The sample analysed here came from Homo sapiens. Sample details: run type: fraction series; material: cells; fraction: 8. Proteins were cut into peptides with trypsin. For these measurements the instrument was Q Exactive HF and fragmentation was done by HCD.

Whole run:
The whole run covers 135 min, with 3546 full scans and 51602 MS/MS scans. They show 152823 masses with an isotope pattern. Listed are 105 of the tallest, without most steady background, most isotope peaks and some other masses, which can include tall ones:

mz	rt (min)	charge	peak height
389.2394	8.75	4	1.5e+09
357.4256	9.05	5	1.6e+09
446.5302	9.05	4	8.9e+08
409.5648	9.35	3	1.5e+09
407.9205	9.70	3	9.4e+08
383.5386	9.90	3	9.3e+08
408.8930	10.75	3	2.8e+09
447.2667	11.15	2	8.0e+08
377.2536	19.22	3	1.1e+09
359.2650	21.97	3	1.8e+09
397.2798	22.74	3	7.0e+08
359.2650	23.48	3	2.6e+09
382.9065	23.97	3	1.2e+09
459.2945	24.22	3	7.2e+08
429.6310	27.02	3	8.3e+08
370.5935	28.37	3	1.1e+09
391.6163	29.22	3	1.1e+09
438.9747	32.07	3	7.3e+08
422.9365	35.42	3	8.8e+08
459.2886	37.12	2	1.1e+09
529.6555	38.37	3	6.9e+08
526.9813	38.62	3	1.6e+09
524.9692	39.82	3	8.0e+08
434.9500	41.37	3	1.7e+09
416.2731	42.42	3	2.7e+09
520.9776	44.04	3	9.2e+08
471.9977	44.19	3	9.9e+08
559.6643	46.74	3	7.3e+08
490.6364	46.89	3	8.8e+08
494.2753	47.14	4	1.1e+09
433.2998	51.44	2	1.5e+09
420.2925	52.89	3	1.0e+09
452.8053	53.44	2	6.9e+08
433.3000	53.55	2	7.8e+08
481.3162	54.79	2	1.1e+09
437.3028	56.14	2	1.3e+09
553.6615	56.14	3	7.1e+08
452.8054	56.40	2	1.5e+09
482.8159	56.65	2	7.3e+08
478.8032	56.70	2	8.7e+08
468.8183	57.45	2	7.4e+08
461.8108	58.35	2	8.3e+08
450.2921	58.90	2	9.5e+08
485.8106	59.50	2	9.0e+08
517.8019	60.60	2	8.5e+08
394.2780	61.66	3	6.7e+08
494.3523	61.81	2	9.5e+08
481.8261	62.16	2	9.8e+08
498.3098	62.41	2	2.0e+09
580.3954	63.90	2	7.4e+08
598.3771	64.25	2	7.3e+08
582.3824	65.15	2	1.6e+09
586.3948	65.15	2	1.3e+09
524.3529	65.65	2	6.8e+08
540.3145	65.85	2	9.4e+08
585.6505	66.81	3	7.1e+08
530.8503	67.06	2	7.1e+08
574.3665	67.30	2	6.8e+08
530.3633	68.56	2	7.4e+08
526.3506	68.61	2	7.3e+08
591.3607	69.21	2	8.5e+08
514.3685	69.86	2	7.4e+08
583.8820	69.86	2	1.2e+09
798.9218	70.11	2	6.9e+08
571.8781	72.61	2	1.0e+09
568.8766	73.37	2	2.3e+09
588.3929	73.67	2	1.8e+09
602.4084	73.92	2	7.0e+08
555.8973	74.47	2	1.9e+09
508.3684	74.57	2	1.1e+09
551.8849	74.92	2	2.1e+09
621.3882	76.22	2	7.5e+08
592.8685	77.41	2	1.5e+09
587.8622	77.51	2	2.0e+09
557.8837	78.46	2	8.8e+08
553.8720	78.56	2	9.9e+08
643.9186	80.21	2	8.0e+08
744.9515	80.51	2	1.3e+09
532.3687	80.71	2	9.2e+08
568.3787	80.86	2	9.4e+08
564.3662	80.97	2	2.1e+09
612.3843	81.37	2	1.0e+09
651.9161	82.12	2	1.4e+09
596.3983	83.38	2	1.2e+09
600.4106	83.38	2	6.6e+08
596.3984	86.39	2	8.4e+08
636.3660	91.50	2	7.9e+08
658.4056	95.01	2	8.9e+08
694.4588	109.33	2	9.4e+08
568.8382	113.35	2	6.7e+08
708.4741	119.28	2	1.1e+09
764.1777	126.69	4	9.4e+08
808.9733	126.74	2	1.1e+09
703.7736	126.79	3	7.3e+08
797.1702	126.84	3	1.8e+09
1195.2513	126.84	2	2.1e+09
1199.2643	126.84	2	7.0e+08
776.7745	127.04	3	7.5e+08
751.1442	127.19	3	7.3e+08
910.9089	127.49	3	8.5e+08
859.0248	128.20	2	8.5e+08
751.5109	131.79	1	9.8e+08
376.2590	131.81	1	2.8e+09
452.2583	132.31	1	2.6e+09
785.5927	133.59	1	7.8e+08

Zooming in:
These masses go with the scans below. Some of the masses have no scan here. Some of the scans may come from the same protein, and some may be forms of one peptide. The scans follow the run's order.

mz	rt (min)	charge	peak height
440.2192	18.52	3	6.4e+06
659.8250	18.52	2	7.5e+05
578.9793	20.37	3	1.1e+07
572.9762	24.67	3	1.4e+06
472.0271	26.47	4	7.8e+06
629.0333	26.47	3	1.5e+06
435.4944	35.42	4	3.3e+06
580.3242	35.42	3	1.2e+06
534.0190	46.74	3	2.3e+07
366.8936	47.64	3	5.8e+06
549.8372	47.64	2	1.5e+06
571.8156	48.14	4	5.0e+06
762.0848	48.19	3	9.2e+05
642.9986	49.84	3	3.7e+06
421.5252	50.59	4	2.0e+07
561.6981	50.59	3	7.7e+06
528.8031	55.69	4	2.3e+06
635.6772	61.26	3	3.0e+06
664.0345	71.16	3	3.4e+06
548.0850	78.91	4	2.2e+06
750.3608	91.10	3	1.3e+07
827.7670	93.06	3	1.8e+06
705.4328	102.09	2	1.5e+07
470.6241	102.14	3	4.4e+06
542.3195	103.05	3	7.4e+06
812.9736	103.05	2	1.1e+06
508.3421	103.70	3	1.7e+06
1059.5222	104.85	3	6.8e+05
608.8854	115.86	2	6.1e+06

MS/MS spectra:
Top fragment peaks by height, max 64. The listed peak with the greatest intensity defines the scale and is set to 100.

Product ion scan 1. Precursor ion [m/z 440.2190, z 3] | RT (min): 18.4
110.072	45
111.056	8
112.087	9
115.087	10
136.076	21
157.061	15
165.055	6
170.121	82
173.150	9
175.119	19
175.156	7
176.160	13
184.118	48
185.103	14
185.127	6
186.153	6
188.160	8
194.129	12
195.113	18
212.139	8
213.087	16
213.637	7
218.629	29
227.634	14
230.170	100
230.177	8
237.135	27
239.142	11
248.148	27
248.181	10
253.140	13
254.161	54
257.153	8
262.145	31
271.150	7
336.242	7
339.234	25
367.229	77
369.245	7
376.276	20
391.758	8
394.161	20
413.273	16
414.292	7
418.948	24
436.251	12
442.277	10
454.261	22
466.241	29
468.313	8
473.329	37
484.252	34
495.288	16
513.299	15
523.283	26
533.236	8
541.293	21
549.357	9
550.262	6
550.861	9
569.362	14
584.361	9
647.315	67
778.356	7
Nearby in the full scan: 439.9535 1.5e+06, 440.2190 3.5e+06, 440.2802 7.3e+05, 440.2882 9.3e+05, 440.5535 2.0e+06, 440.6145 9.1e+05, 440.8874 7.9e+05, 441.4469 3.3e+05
ID: [+229.1629]-HSSMPRPDY
Assignment confidence: 0.99
Could also be: none found
Ions assigned:
110.072: Imm-H
112.087: Imm-R-NH3
136.076: Imm-Y
184.118: b1++
218.629: b2-H2O++
227.634: b2++
230.170: intact tag
262.145: b3-H2O++
271.150: b3++
339.234: a1+
367.229: b1+
394.161: y3+
436.251: b2-H2O+
454.261: b2+
466.241: int(PRPD)
513.299: a3+
523.283: b3-H2O+
533.236: y4-NH3+
541.293: b3+
550.262: y4+
647.315: y5+
778.356: y6+

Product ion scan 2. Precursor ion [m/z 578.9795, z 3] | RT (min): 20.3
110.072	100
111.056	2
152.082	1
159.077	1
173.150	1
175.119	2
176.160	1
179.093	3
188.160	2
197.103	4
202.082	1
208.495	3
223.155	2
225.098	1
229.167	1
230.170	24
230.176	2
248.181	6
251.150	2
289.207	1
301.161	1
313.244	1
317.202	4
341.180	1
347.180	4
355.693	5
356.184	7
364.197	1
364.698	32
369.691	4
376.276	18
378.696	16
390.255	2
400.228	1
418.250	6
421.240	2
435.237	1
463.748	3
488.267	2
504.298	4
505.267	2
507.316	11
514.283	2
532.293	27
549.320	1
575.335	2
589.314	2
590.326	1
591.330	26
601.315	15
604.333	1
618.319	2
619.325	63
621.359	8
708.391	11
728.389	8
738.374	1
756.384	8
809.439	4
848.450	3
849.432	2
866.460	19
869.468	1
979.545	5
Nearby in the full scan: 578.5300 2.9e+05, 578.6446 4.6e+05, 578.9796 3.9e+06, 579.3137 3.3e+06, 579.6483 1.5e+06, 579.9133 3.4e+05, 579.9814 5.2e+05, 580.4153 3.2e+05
ID: [+229.1629]-STNSHLGTSNMK[+229.1629]
Assignment confidence: 0.99
Could also be: none found
Ions assigned:
110.072: Imm-H
159.077: int(GT)
197.103: int(SH-CO)
202.082: int(NS)
223.155: int(HL-CO)
225.098: int(SH)
230.170: intact tag
251.150: int(HL)
289.207: a1+
317.202: b1+
369.691: b5-H2O++
376.276: y1+
378.696: b5++
390.255: a2+
418.250: b2+
435.237: b6++
463.748: b7++
504.298: a3+
505.267: b8-H2O++
507.316: y2+
514.283: b3-H2O+
532.293: b3+
591.330: a4+
601.315: b4-H2O+
604.333: y3-NH3+
619.325: b4+
621.359: y3+
708.391: y4+
728.389: a5+
738.374: b5-H2O+
756.384: b5+
809.439: y5+
848.450: y6-H2O+
849.432: y6-NH3+
866.460: y6+
869.468: b6+
979.545: y7+

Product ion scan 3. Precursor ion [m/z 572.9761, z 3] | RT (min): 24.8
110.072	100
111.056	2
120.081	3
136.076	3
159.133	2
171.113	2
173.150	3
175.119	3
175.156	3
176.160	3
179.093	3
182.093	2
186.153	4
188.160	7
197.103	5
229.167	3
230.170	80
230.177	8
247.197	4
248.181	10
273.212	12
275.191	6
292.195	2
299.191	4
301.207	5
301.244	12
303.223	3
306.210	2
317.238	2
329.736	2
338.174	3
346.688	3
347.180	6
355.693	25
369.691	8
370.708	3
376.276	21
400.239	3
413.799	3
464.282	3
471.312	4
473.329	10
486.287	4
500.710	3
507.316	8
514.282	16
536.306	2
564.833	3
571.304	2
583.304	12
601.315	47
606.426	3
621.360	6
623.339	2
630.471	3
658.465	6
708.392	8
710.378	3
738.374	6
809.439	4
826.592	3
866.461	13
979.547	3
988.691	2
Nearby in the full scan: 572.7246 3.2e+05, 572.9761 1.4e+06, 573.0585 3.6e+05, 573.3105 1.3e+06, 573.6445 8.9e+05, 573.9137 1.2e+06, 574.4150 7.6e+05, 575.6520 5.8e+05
Relative to scan 2, the neutral mass is about 18.01 Da lighter. The peaks in common include scan 2's y1+, y2+, y3+, y4+, y5+, y6+ and y7+. Moved by the same mass: that scan's b1+ to 299.191, b2+ to 400.239, b3+ to 514.282, b4+ to 601.315, b5+ to 738.374.
ID: [+229.1629]-S[-18.0106]TNSHLGTSNMK[+229.1629]
Assignment confidence: 0.85
Could also be: another sequence or form, 0.15
Ions assigned:
110.072: Imm-H
171.113: int(LG)
230.170: intact tag
299.191: b1+
369.691: b5++
376.276: y1+
400.239: b2+
486.287: a3+
507.316: y2+
514.282: b3+
583.304: b4-H2O+
601.315: b4+
621.360: y3+
708.392: y4+
710.378: a5+
738.374: b5+
809.439: y5+
866.461: y6+
979.547: y7+

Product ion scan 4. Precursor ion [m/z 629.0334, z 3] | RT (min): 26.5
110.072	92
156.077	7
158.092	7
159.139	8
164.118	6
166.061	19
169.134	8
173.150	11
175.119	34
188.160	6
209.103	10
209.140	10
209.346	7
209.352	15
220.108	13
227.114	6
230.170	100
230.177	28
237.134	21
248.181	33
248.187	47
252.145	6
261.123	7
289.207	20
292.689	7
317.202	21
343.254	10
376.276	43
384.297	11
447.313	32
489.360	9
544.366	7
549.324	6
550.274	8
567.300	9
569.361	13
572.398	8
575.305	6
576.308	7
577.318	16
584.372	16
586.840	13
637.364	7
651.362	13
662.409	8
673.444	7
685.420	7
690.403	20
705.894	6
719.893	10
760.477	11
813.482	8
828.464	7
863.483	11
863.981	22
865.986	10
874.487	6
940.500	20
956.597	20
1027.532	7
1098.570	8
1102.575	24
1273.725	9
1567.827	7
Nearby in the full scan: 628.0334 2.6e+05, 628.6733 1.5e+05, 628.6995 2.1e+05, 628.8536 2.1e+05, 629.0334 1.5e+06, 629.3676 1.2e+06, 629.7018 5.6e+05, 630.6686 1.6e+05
ID: [+229.1629]-LSRPFQNQTHAK[+229.1629]
Assignment confidence: 0.99
Could also be: none found
Ions assigned:
110.072: Imm-H
230.170: intact tag
292.689: y3++
343.254: b1+
376.276: y1+
447.313: y2+
569.361: b3-NH3+
584.372: y3+
651.362: b9++
685.420: y4+
719.893: b10++
813.482: y5+

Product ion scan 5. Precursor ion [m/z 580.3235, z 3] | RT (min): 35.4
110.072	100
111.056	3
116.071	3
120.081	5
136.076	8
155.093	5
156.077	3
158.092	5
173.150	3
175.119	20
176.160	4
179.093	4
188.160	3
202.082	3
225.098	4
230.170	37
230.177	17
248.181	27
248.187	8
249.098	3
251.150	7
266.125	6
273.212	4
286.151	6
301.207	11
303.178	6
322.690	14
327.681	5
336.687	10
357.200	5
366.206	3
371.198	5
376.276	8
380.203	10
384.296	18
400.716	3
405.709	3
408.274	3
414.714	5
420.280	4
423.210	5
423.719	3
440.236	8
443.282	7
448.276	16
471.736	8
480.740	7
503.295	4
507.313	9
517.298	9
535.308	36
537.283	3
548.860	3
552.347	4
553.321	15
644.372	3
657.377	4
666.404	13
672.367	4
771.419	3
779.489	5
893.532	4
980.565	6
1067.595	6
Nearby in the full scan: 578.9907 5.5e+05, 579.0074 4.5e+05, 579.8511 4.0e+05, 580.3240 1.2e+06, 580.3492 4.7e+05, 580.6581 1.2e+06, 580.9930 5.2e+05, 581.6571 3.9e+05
ID: [+229.1629]-AFSHSSNLILHQR
Assignment confidence: 0.99
Could also be: none found
Ions assigned:
110.072: Imm-H
120.081: Imm-F
158.092: y1-NH3+
175.119: y1+
202.082: int(SN)
225.098: int(SH)
230.170: intact tag
251.150: int(LH)
266.125: int(HQ)
273.212: a1+
286.151: y2-NH3+
301.207: b1+
303.178: y2+
327.681: b4-H2O++
336.687: b4++
371.198: b5-H2O++
380.203: b5++
414.714: b6-H2O++
420.280: a2+
423.210: y3-NH3+
423.719: b6++
440.236: y3+
448.276: b2+
471.736: b7-H2O++
480.740: b7++
507.313: a3+
517.298: b3-H2O+
535.308: b3+
537.283: b8++
553.321: y4+
644.372: a4+
666.404: y5+
672.367: b4+
779.489: y6+
893.532: y7+
980.565: y8+
1067.595: y9+

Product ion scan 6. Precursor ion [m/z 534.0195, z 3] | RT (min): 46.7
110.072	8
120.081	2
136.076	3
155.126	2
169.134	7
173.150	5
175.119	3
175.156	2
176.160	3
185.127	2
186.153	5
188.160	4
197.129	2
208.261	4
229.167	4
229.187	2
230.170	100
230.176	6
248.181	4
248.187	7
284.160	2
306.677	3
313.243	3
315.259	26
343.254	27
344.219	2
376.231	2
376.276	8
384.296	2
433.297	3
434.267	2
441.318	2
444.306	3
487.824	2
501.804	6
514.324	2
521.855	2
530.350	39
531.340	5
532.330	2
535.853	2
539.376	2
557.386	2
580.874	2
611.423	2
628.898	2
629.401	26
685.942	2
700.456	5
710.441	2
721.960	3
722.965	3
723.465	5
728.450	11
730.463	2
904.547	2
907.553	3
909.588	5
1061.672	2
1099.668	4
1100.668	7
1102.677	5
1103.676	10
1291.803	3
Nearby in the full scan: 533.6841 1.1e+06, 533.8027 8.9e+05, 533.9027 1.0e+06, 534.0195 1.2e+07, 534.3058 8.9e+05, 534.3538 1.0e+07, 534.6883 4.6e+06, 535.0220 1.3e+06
ID: [+229.1629]-LPVSSK[+229.1629]PGK[+229.1629]
Assignment confidence: 0.99
Could also be: none found
Ions assigned:
230.170: intact tag
284.160: int(PVS)
315.259: a1+
343.254: b1+
376.276: y1+
433.297: y2+
444.306: y4++
487.824: y5++
530.350: y3+
531.340: y6++
532.330: int(SSK[+229.1629])
535.853: b6++
539.376: b3+
580.874: y7++
629.401: y8++
728.450: int(PVSSK[+229.1629])
1061.672: y6+

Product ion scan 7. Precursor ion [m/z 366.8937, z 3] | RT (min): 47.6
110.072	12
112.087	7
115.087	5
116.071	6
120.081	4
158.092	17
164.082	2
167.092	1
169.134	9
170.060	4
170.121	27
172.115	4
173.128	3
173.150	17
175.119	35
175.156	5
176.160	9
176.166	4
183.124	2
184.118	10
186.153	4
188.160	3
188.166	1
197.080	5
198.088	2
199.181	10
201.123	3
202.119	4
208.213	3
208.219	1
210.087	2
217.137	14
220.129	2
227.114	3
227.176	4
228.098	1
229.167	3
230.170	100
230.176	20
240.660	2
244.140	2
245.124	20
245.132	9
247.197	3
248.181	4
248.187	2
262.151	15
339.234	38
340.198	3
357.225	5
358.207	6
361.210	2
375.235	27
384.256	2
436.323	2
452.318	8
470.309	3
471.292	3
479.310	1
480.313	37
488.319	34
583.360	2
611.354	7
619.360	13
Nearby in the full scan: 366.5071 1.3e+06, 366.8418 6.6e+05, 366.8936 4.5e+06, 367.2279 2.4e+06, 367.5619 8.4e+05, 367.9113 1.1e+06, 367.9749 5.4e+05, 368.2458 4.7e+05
ID: [+229.1629]-HLMLLSR
Assignment confidence: 0.99
Could also be: none found
Ions assigned:
110.072: Imm-H
112.087: Imm-R-NH3
158.092: y1-NH3+
173.128: int(LS-CO)
175.119: y1+
184.118: b1++
199.181: int(LL-CO)
201.123: int(LS)
217.137: int(LM-CO)
227.176: int(LL)
230.170: intact tag
240.660: b2++
244.140: y2-H2O+
245.124: y2-NH3+
245.132: int(LM)
262.151: y2+
339.234: a1+
357.225: y3-H2O+
358.207: y3-NH3+
375.235: y3+
452.318: a2+
470.309: y4-H2O+
471.292: y4-NH3+
480.313: b2+
488.319: y4+
583.360: a3+
611.354: b3+
619.360: y5+

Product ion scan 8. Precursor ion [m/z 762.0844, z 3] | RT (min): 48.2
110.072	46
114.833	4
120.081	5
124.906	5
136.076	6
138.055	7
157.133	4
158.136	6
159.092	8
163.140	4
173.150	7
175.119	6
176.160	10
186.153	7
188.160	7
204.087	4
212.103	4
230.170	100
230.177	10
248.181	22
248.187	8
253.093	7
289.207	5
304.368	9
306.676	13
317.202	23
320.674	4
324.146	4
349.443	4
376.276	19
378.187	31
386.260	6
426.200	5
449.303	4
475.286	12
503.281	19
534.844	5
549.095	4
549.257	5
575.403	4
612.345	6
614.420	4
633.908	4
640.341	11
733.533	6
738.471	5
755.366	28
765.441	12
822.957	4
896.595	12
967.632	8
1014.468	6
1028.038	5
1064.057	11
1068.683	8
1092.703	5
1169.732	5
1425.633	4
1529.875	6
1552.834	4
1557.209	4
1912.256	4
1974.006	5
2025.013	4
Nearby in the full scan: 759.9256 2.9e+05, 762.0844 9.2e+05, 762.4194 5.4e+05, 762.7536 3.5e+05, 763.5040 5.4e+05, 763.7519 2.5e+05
ID: [+229.1629]-SWHDMQTTTAYK[+229.1629]K[+229.1629]
Assignment confidence: 0.99
Could also be: none found
Ions assigned:
110.072: Imm-H
136.076: Imm-Y
159.092: Imm-W
230.170: intact tag
253.093: int(HD)
289.207: a1+
317.202: b1+
320.674: b3++
324.146: int(WH)
376.276: y1+
378.187: b4++
475.286: a2+
503.281: b2+
534.844: y5++
549.257: b7-H2O++
612.345: a3+
640.341: b3+
733.533: y2+
755.366: b4+
765.441: y9++
822.957: y10++
896.595: y3+
967.632: y4+
1014.468: b6+
1068.683: y5+
1169.732: y6+
1529.875: y9+

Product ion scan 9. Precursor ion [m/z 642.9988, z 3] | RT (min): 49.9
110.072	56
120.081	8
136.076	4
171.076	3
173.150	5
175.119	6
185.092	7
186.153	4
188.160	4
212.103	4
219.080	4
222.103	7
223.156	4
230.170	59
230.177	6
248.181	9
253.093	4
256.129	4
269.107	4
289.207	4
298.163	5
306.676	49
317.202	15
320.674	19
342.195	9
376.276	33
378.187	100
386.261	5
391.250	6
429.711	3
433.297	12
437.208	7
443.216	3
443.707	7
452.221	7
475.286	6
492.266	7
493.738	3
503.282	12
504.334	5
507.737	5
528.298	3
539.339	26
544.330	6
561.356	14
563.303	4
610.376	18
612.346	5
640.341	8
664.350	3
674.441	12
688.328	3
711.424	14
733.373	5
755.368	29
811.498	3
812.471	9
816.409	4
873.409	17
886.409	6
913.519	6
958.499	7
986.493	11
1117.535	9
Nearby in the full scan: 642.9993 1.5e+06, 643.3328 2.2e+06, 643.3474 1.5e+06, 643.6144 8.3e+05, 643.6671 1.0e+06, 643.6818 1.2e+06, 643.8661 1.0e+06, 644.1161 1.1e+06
Relative to scan 8, the neutral mass is about 357.26 Da lighter. Recurring here: that scan's b1+, b2+, b3+, b3++, b4+, b4++ and y1+. Shifted by that mass: scan 8's y3+ to 539.339 (y2+ here), y4+ to 610.376 (y3+ here), y5+ to 711.424 (y4+ here), y6+ to 812.471 (y5+ here).
ID: [+229.1629]-SWHDMQTTTAYK[+229.1629]
Assignment confidence: 0.99
Could also be: none found
Ions assigned:
110.072: Imm-H
136.076: Imm-Y
230.170: intact tag
253.093: int(HD)
289.207: a1+
317.202: b1+
320.674: b3++
376.276: y1+
378.187: b4++
443.707: b5++
475.286: a2+
503.282: b2+
507.737: b6++
539.339: y2+
610.376: y3+
612.346: a3+
640.341: b3+
711.424: y4+
755.368: b4+
812.471: y5+
886.409: b5+
913.519: y6+

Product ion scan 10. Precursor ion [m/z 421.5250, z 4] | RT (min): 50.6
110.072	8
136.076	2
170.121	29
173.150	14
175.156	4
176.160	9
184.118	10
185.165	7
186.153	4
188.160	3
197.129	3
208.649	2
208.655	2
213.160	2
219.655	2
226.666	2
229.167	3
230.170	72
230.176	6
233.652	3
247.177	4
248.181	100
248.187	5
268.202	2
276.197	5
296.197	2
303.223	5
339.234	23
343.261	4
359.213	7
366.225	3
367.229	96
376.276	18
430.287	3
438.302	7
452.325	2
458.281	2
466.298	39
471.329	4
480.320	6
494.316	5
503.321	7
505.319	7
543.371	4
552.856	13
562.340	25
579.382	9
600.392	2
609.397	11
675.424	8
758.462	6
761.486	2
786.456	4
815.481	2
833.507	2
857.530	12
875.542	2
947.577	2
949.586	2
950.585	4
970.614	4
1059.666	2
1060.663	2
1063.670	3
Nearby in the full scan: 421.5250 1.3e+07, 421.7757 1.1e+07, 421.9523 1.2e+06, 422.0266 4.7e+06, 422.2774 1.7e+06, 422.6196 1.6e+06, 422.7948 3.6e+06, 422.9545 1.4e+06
ID: [+229.1629]-HLVEIK[+229.1629]Q[+0.9840]K[+229.1629]
Assignment confidence: 0.90
Could also be: [+229.1629]-HVLEIK[+229.1629]Q[+0.9840]K[+229.1629], 0.05
Ions assigned for the leading candidate:
110.072: Imm-H
184.118: b1++
230.170: intact tag
339.234: a1+
367.229: b1+
376.276: y1+
505.319: y2+
552.856: y5++
579.382: b3+
600.392: int(EIK[+229.1629])

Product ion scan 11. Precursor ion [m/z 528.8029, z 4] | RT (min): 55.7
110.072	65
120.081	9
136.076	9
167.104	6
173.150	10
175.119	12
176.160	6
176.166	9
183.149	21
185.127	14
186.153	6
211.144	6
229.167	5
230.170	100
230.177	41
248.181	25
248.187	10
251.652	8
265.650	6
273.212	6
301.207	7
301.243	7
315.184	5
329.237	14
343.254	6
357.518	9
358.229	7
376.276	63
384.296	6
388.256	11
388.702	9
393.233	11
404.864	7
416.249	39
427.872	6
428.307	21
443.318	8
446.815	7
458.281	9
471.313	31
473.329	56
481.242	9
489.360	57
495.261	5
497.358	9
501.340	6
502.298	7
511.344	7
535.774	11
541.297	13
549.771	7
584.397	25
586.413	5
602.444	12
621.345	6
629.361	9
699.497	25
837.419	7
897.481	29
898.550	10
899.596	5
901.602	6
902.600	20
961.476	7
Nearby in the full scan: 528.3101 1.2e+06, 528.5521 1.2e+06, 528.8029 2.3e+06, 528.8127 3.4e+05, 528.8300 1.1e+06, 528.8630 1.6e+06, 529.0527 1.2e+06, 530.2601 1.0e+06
ID: [+229.1629]-YHVM[+15.9949]ANHNSLPILK[+229.1629] as its M+1 isotope
Assignment confidence: 0.99
Could also be: none found
Ions assigned:
110.072: Imm-H
136.076: Imm-Y
230.170: intact tag
265.650: b2++
315.184: b3++
376.276: y1+
388.702: b4++
393.233: b1+
404.864: b8+++
481.242: b6++
489.360: y2+
502.298: a2+
549.771: b7++
602.444: y3+
629.361: b3+
699.497: y4+
897.481: b6-CH4SO+
961.476: b6+

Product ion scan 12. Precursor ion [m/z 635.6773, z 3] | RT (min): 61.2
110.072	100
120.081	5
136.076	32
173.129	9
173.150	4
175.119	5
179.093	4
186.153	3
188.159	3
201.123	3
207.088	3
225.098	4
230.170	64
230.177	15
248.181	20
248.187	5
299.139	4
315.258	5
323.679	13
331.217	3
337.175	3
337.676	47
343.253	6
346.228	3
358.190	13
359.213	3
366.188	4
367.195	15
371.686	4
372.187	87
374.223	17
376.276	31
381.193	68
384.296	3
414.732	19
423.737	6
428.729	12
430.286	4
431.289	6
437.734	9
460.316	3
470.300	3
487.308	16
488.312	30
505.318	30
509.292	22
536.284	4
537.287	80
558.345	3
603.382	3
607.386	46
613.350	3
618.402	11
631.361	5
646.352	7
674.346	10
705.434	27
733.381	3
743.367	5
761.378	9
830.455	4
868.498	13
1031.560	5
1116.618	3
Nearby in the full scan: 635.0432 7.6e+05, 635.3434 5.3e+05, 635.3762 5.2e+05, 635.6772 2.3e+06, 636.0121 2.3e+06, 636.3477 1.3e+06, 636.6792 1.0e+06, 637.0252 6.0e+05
ID: [+229.1629]-GSYHSLYYSIEK[+229.1629]
Assignment confidence: 0.99
Could also be: none found
Ions assigned:
110.072: Imm-H
136.076: Imm-Y
173.129: int(SL-CO)
201.123: int(SL)
207.088: int(HS-H2O)
225.098: int(HS)
230.170: intact tag
337.676: b4++
346.228: a2+
372.187: b5-H2O++
374.223: b2+
376.276: y1+
381.193: b5++
428.729: b6-H2O++
437.734: b6++
487.308: y2-H2O+
505.318: y2+
509.292: a3+
537.287: b3+
618.402: y3+
646.352: a4+
674.346: b4+
705.434: y4+
733.381: a5+
743.367: b5-H2O+
761.378: b5+
868.498: y5+
1031.560: y6+

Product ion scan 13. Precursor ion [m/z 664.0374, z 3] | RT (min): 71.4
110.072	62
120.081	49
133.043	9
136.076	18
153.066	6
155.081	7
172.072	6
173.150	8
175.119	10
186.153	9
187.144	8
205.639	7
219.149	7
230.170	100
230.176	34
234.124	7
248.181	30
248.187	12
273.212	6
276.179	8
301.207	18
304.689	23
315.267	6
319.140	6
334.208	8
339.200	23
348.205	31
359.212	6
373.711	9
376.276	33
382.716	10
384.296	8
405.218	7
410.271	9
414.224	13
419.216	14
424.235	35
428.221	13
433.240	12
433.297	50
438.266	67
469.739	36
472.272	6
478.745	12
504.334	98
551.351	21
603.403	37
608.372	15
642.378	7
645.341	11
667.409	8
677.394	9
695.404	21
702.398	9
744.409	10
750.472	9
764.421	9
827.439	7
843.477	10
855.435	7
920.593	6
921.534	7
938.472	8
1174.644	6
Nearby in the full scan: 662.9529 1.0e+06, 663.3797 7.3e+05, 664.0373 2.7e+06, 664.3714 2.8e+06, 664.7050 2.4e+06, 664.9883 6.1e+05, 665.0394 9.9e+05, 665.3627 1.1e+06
ID: [+229.1629]-AHLGSC[+57.0215]TLGNFVAGK[+229.1629]
Assignment confidence: 0.99
Could also be: none found
Ions assigned:
110.072: Imm-H
120.081: Imm-F
133.043: Imm-C(cam)
172.072: int(GN)
230.170: intact tag
273.212: a1+
276.179: b3++
301.207: b1+
304.689: b4++
319.140: int(GNF)
339.200: b5-H2O++
348.205: b5++
376.276: y1+
410.271: a2+
419.216: b6-H2O++
428.221: b6++
433.297: y2+
438.266: b2+
469.739: b7-H2O++
478.745: b7++
504.334: y3+
551.351: b3+
603.403: y4+
608.372: b4+
667.409: a5+
677.394: b5-H2O+
695.404: b5+
750.472: y5+
827.439: a6+
855.435: b6+
921.534: y7+
938.472: b7-H2O+

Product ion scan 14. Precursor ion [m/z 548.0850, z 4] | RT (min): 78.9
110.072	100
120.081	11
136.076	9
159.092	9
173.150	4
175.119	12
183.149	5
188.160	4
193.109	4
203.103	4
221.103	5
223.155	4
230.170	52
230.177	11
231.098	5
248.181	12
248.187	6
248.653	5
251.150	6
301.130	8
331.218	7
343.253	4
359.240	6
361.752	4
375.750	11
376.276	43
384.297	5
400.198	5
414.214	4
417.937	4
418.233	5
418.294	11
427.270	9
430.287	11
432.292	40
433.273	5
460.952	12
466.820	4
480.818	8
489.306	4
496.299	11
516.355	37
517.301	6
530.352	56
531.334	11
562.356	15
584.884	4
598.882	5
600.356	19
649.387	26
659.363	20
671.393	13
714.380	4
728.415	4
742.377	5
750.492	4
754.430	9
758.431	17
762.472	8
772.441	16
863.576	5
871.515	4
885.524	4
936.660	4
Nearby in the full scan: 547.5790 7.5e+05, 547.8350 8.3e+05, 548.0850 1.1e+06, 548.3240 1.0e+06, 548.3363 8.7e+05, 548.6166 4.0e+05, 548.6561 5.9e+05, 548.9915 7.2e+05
ID: no confident match

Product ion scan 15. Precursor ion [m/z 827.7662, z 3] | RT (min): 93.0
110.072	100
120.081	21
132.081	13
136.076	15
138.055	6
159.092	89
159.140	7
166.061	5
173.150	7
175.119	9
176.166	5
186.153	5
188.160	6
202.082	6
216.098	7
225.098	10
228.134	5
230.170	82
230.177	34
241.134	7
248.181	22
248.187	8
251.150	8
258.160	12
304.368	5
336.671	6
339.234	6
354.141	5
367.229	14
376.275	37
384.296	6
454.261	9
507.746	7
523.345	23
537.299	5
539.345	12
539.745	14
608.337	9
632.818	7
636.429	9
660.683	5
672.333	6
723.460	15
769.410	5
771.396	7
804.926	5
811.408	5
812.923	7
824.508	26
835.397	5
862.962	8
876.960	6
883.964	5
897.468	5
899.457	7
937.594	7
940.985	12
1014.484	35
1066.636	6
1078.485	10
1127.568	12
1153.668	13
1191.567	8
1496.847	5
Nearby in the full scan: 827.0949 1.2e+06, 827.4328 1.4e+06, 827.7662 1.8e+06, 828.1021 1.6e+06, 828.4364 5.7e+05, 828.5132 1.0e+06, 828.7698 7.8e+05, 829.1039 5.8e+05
ID: [+229.1629]-HSM[+15.9949]AYQDLHSEITSLFK[+229.1629]
Assignment confidence: 0.99
Could also be: none found
Ions assigned:
110.072: Imm-H
120.081: Imm-F
136.076: Imm-Y
225.098: int(HS)
230.170: intact tag
251.150: int(LH)
336.671: b4++
339.234: a1+
354.141: int(HSE)
367.229: b1+
376.275: y1+
454.261: b2+
523.345: y2+
537.299: b3-CH4SO+
539.745: b7++
608.337: b4-CH4SO+
636.429: y3+
672.333: b4+
723.460: y4+
771.396: b5-CH4SO+
824.508: y5+
835.397: b5+
899.457: b6-CH4SO+
937.594: y6+
1014.484: b7-CH4SO+
1066.636: y7+
1078.485: b7+
1127.568: b8-CH4SO+
1153.668: y8+
1191.567: b8+

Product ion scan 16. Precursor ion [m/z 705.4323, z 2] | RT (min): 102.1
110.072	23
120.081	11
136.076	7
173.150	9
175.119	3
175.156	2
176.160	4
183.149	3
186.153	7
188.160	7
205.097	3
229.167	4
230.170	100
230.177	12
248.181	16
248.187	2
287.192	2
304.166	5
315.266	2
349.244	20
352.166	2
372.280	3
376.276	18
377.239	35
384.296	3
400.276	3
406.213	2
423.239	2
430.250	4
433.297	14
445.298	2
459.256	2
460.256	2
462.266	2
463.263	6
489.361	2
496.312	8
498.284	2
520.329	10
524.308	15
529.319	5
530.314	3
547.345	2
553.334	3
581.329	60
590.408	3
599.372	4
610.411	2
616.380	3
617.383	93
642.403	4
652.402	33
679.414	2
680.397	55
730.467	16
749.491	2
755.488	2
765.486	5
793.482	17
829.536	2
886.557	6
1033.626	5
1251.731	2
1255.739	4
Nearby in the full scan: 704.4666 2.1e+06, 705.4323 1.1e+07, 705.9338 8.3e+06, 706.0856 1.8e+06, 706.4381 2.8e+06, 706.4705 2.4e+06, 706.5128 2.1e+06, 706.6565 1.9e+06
ID: [+229.1629]-FFGVIPSGK[+229.1629]
Assignment confidence: 0.99
Could also be: none found
Ions assigned:
120.081: Imm-F
205.097: int(FG)
230.170: intact tag
304.166: int(FGV)
349.244: a1+
376.276: y1+
377.239: b1+
433.297: y2+
496.312: a2+
520.329: y3+
524.308: b2+
553.334: a3+
581.329: b3+
599.372: y4-H2O+
617.383: y4+
652.402: a4+
680.397: b4+
730.467: y5+
765.486: a5+
793.482: b5+
829.536: y6+
886.557: y7+
1033.626: y8+

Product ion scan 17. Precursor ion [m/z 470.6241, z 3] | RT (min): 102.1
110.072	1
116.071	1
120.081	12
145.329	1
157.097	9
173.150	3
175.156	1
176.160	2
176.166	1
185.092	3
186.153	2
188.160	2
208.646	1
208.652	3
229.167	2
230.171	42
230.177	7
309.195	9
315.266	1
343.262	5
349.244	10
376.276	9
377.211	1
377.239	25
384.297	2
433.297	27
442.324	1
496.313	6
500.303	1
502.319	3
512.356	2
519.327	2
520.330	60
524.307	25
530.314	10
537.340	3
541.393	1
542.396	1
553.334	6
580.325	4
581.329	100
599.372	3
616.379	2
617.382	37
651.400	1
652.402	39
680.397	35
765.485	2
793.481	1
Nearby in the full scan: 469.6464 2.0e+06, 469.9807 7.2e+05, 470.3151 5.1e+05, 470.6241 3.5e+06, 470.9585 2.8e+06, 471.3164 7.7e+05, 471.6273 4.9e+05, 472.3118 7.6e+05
Same neutral mass as scan 16, in a different charge state and at about the same time. Shared peaks include that scan's b2+, b3+, b4+, b5+, y1+, y2+, y3+ and y4+.
ID: [+229.1629]-FFGVIPSGK[+229.1629]
Assignment confidence: 0.99
Could also be: none found
Ions assigned:
120.081: Imm-F
157.097: int(GV)
185.092: int(PS)
230.171: intact tag
309.195: y4++
349.244: a1+
376.276: y1+
377.239: b1+
433.297: y2+
496.313: a2+
502.319: y3-H2O+
520.330: y3+
524.307: b2+
553.334: a3+
581.329: b3+
599.372: y4-H2O+
617.382: y4+
652.402: a4+
680.397: b4+
765.485: a5+
793.481: b5+

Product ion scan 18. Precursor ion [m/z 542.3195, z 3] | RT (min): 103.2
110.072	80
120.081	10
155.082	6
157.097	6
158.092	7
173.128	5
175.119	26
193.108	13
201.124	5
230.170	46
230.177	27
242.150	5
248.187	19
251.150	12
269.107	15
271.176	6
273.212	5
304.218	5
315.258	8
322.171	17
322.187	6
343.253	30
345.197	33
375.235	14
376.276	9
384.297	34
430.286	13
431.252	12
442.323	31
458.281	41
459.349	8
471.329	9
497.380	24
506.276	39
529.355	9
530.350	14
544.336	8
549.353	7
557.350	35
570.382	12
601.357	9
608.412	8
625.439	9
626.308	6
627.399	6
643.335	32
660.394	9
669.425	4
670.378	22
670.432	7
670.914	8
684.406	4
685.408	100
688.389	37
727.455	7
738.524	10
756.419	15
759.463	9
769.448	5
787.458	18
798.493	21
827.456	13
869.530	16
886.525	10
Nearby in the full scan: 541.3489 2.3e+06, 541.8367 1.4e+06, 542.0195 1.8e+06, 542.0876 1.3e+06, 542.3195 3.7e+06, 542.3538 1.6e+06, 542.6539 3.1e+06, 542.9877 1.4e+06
ID: [+229.1629]-IVQDLALHMSLR
Assignment confidence: 0.99
Could also be: none found
Ions assigned:
110.072: Imm-H
158.092: y1-NH3+
173.128: int(SL-CO)
175.119: y1+
201.124: int(SL)
230.170: intact tag
251.150: int(LH)
269.107: int(HM)
271.176: y2-NH3+
315.258: a1+
322.171: y5++
322.187: int(ALH)
343.253: b1+
375.235: y3+
442.323: b2+
506.276: y4+
570.382: b3+
626.308: y5-NH3+
643.335: y5+
685.408: b4+
756.419: y6+
798.493: b5+
827.456: y7+
869.530: b6+

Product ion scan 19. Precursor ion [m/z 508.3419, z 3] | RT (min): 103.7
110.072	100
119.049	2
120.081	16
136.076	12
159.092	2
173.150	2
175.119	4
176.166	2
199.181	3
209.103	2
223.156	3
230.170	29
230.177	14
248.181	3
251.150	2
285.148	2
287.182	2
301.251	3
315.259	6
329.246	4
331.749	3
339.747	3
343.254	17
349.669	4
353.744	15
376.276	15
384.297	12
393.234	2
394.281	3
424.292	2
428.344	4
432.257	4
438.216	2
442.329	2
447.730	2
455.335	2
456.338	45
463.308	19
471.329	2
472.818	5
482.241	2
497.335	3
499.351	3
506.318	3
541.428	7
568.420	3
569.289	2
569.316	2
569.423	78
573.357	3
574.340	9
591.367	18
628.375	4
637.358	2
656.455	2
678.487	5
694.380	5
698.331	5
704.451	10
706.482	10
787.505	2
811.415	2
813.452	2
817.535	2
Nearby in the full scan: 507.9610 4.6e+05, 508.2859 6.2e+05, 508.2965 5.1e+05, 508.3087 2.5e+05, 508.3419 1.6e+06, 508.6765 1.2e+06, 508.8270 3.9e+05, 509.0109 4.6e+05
ID: [+229.1629]-LLLHLIQSK[+229.1629]
Assignment confidence: 0.99
Could also be: none found
Ions assigned:
110.072: Imm-H
223.156: int(LH-CO)
230.170: intact tag
251.150: int(LH)
287.182: y3-H2O++
315.259: a1+
343.254: b1+
353.744: b4++
376.276: y1+
428.344: a2+
456.338: b2+
463.308: y2+
541.428: a3+
569.423: b3+
573.357: y3-H2O+
574.340: y3-NH3+
591.367: y3+
678.487: a4+
704.451: y4+
706.482: b4+
817.535: y5+

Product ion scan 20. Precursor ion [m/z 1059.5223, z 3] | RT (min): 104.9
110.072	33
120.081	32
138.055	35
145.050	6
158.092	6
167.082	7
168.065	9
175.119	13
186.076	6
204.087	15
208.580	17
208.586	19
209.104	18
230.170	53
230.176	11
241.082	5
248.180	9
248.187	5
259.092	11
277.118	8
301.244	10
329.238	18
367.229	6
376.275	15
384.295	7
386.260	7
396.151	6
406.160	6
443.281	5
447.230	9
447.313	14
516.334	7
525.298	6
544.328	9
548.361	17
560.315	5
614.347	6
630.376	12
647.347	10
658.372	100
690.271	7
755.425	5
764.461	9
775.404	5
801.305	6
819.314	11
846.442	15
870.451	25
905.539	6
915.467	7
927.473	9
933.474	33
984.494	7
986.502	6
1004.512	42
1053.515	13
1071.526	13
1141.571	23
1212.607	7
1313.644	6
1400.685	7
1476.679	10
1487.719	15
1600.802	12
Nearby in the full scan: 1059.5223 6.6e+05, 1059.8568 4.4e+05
ID: [+229.1629]-VGGTNPN[+0.9840]GGSFEEVLSSTAHASAQSLAGGSR as its M+1 isotope
Assignment confidence: 0.90
Could also be: none found
Ions assigned:
110.072: Imm-H
120.081: Imm-F
158.092: y1-NH3+
175.119: y1+
209.104: int(AH)
230.170: intact tag
241.082: int(EE-H2O)
259.092: int(EE)
277.118: int(FE)
301.244: a1+
329.238: b1+
386.260: b2+
406.160: int(FEE)
443.281: b3+
447.230: y5+
516.334: a4+
544.328: b4+
560.315: y6+
630.376: a5+
647.347: y7+
658.372: b5+
755.425: b6+
775.404: y8+
846.442: y9+
870.451: b7+
915.467: y10-H2O+
927.473: b8+
933.474: y10+
984.494: b9+
986.502: y11-H2O+
1004.512: y11+
1053.515: p-NH3+++
1071.526: b10+
1141.571: y12+
1212.607: y13+
1313.644: y14+
1400.685: y15+
1476.679: b13+
1487.719: y16+
1600.802: y17+

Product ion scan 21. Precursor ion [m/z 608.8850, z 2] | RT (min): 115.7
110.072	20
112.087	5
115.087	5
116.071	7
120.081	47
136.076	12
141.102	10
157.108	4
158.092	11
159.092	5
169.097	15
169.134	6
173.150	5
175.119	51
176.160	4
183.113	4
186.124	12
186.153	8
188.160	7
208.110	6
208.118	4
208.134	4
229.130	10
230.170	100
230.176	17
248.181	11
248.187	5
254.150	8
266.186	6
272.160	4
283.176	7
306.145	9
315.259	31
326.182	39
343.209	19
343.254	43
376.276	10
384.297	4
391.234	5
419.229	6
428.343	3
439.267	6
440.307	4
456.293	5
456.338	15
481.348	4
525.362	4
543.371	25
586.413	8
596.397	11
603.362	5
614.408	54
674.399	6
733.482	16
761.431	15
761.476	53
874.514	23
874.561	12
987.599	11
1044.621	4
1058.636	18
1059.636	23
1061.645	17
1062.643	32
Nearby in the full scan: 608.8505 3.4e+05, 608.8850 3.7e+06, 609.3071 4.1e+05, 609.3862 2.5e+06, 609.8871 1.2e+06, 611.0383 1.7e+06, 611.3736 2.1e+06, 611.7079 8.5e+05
ID: [+229.1629]-LLSAFLPAR
Assignment confidence: 0.99
Could also be: none found
Ions assigned:
112.087: Imm-R-NH3
120.081: Imm-F
141.102: int(PA-CO)
157.108: y1-H2O+
158.092: y1-NH3+
169.097: int(PA)
175.119: y1+
229.130: y2-NH3+
230.170: intact tag
254.150: int(LSA-H2O)
272.160: int(LSA)
306.145: int(SAF)
315.259: a1+
326.182: y3-NH3+
343.209: y3+
343.254: b1+
419.229: int(LSAF)
428.343: a2+
439.267: y4-NH3+
456.293: y4+
456.338: b2+
525.362: b3-H2O+
543.371: b3+
586.413: a4+
596.397: b4-H2O+
603.362: y5+
614.408: b4+
674.399: y6+
733.482: a5+
761.431: y7+
761.476: b5+
874.514: y8+
874.561: b6+

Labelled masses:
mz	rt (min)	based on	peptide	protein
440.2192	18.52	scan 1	[+229.1629]-HSSMPRPDY	MUC13
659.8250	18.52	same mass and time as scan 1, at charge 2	[+229.1629]-HSSMPRPDY	MUC13
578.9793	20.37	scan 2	[+229.1629]-STNSHLGTSNMK[+229.1629]	RFC1
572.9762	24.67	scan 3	[+229.1629]-S[-18.0106]TNSHLGTSNMK[+229.1629]	RFC1
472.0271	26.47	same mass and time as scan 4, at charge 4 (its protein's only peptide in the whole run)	[+229.1629]-LSRPFQNQTHAK[+229.1629]	MAPK9 (or a close relative) (rests on one peptide)
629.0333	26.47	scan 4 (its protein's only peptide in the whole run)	[+229.1629]-LSRPFQNQTHAK[+229.1629]	MAPK9 (or a close relative) (rests on one peptide)
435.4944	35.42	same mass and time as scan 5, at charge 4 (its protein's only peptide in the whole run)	[+229.1629]-AFSHSSNLILHQR	ZKSCAN1 (rests on one peptide)
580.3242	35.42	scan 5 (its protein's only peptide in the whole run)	[+229.1629]-AFSHSSNLILHQR	ZKSCAN1 (rests on one peptide)
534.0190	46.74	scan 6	[+229.1629]-LPVSSK[+229.1629]PGK[+229.1629]	RFC1
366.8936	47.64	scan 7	[+229.1629]-HLMLLSR	RFC1
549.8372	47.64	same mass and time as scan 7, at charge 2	[+229.1629]-HLMLLSR	RFC1
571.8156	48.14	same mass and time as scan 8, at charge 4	[+229.1629]-SWHDMQTTTAYK[+229.1629]K[+229.1629]	TPD52L1
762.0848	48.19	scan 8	[+229.1629]-SWHDMQTTTAYK[+229.1629]K[+229.1629]	TPD52L1
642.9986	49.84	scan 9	[+229.1629]-SWHDMQTTTAYK[+229.1629]	TPD52L1
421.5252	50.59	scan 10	[+229.1629]-HLVEIK[+229.1629]Q[+0.9840]K[+229.1629]	TPD52L1
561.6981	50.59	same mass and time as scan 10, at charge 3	[+229.1629]-HLVEIK[+229.1629]Q[+0.9840]K[+229.1629]	TPD52L1
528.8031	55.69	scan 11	[+229.1629]-YHVM[+15.9949]ANHNSLPILK[+229.1629] as its M+1 isotope	ZNF512
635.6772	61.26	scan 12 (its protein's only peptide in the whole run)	[+229.1629]-GSYHSLYYSIEK[+229.1629]	HACD2 (rests on one peptide)
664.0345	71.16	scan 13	[+229.1629]-AHLGSC[+57.0215]TLGNFVAGK[+229.1629]	ZNF512
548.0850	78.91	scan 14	not assigned	-
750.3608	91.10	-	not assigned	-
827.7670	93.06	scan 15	[+229.1629]-HSM[+15.9949]AYQDLHSEITSLFK[+229.1629]	MUC13
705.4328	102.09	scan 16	[+229.1629]-FFGVIPSGK[+229.1629]	RFC1
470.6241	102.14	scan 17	[+229.1629]-FFGVIPSGK[+229.1629]	RFC1
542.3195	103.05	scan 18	[+229.1629]-IVQDLALHMSLR	RFC1
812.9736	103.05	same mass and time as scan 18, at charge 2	[+229.1629]-IVQDLALHMSLR	RFC1
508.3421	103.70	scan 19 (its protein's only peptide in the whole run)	[+229.1629]-LLLHLIQSK[+229.1629]	HPS5 (rests on one peptide)
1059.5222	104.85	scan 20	[+229.1629]-VGGTNPN[+0.9840]GGSFEEVLSSTAHASAQSLAGGSR as its M+1 isotope	TPD52L1
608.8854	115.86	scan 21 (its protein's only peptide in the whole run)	[+229.1629]-LLSAFLPAR	AGPAT5 (rests on one peptide)

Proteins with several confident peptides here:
- Scans 1 and 15: 2 peptides of Mucin-13 (MUC13, Q9H3R2). These scans cover residues 234-250 and 504-512 of its 512 residues.
- Scans 2, 3, 6, 7, 16, 17 and 18: 5 peptides of Replication factor C subunit 1 (RFC1, P35251). These scans cover residues 6-14, 89-97, 131-142, 904-910 and 975-986 of its 1148 residues.
- Scans 8, 9, 10 and 20: 4 peptides of Tumor protein D53 (TPD52L1, Q16890). These scans cover residues 63-70, 86-98 and 165-195 of its 204 residues.
- Scans 11 and 13: 2 peptides of Zinc finger protein 512 (ZNF512, Q96ME7). These scans cover residues 214-227 and 425-439 of its 567 residues.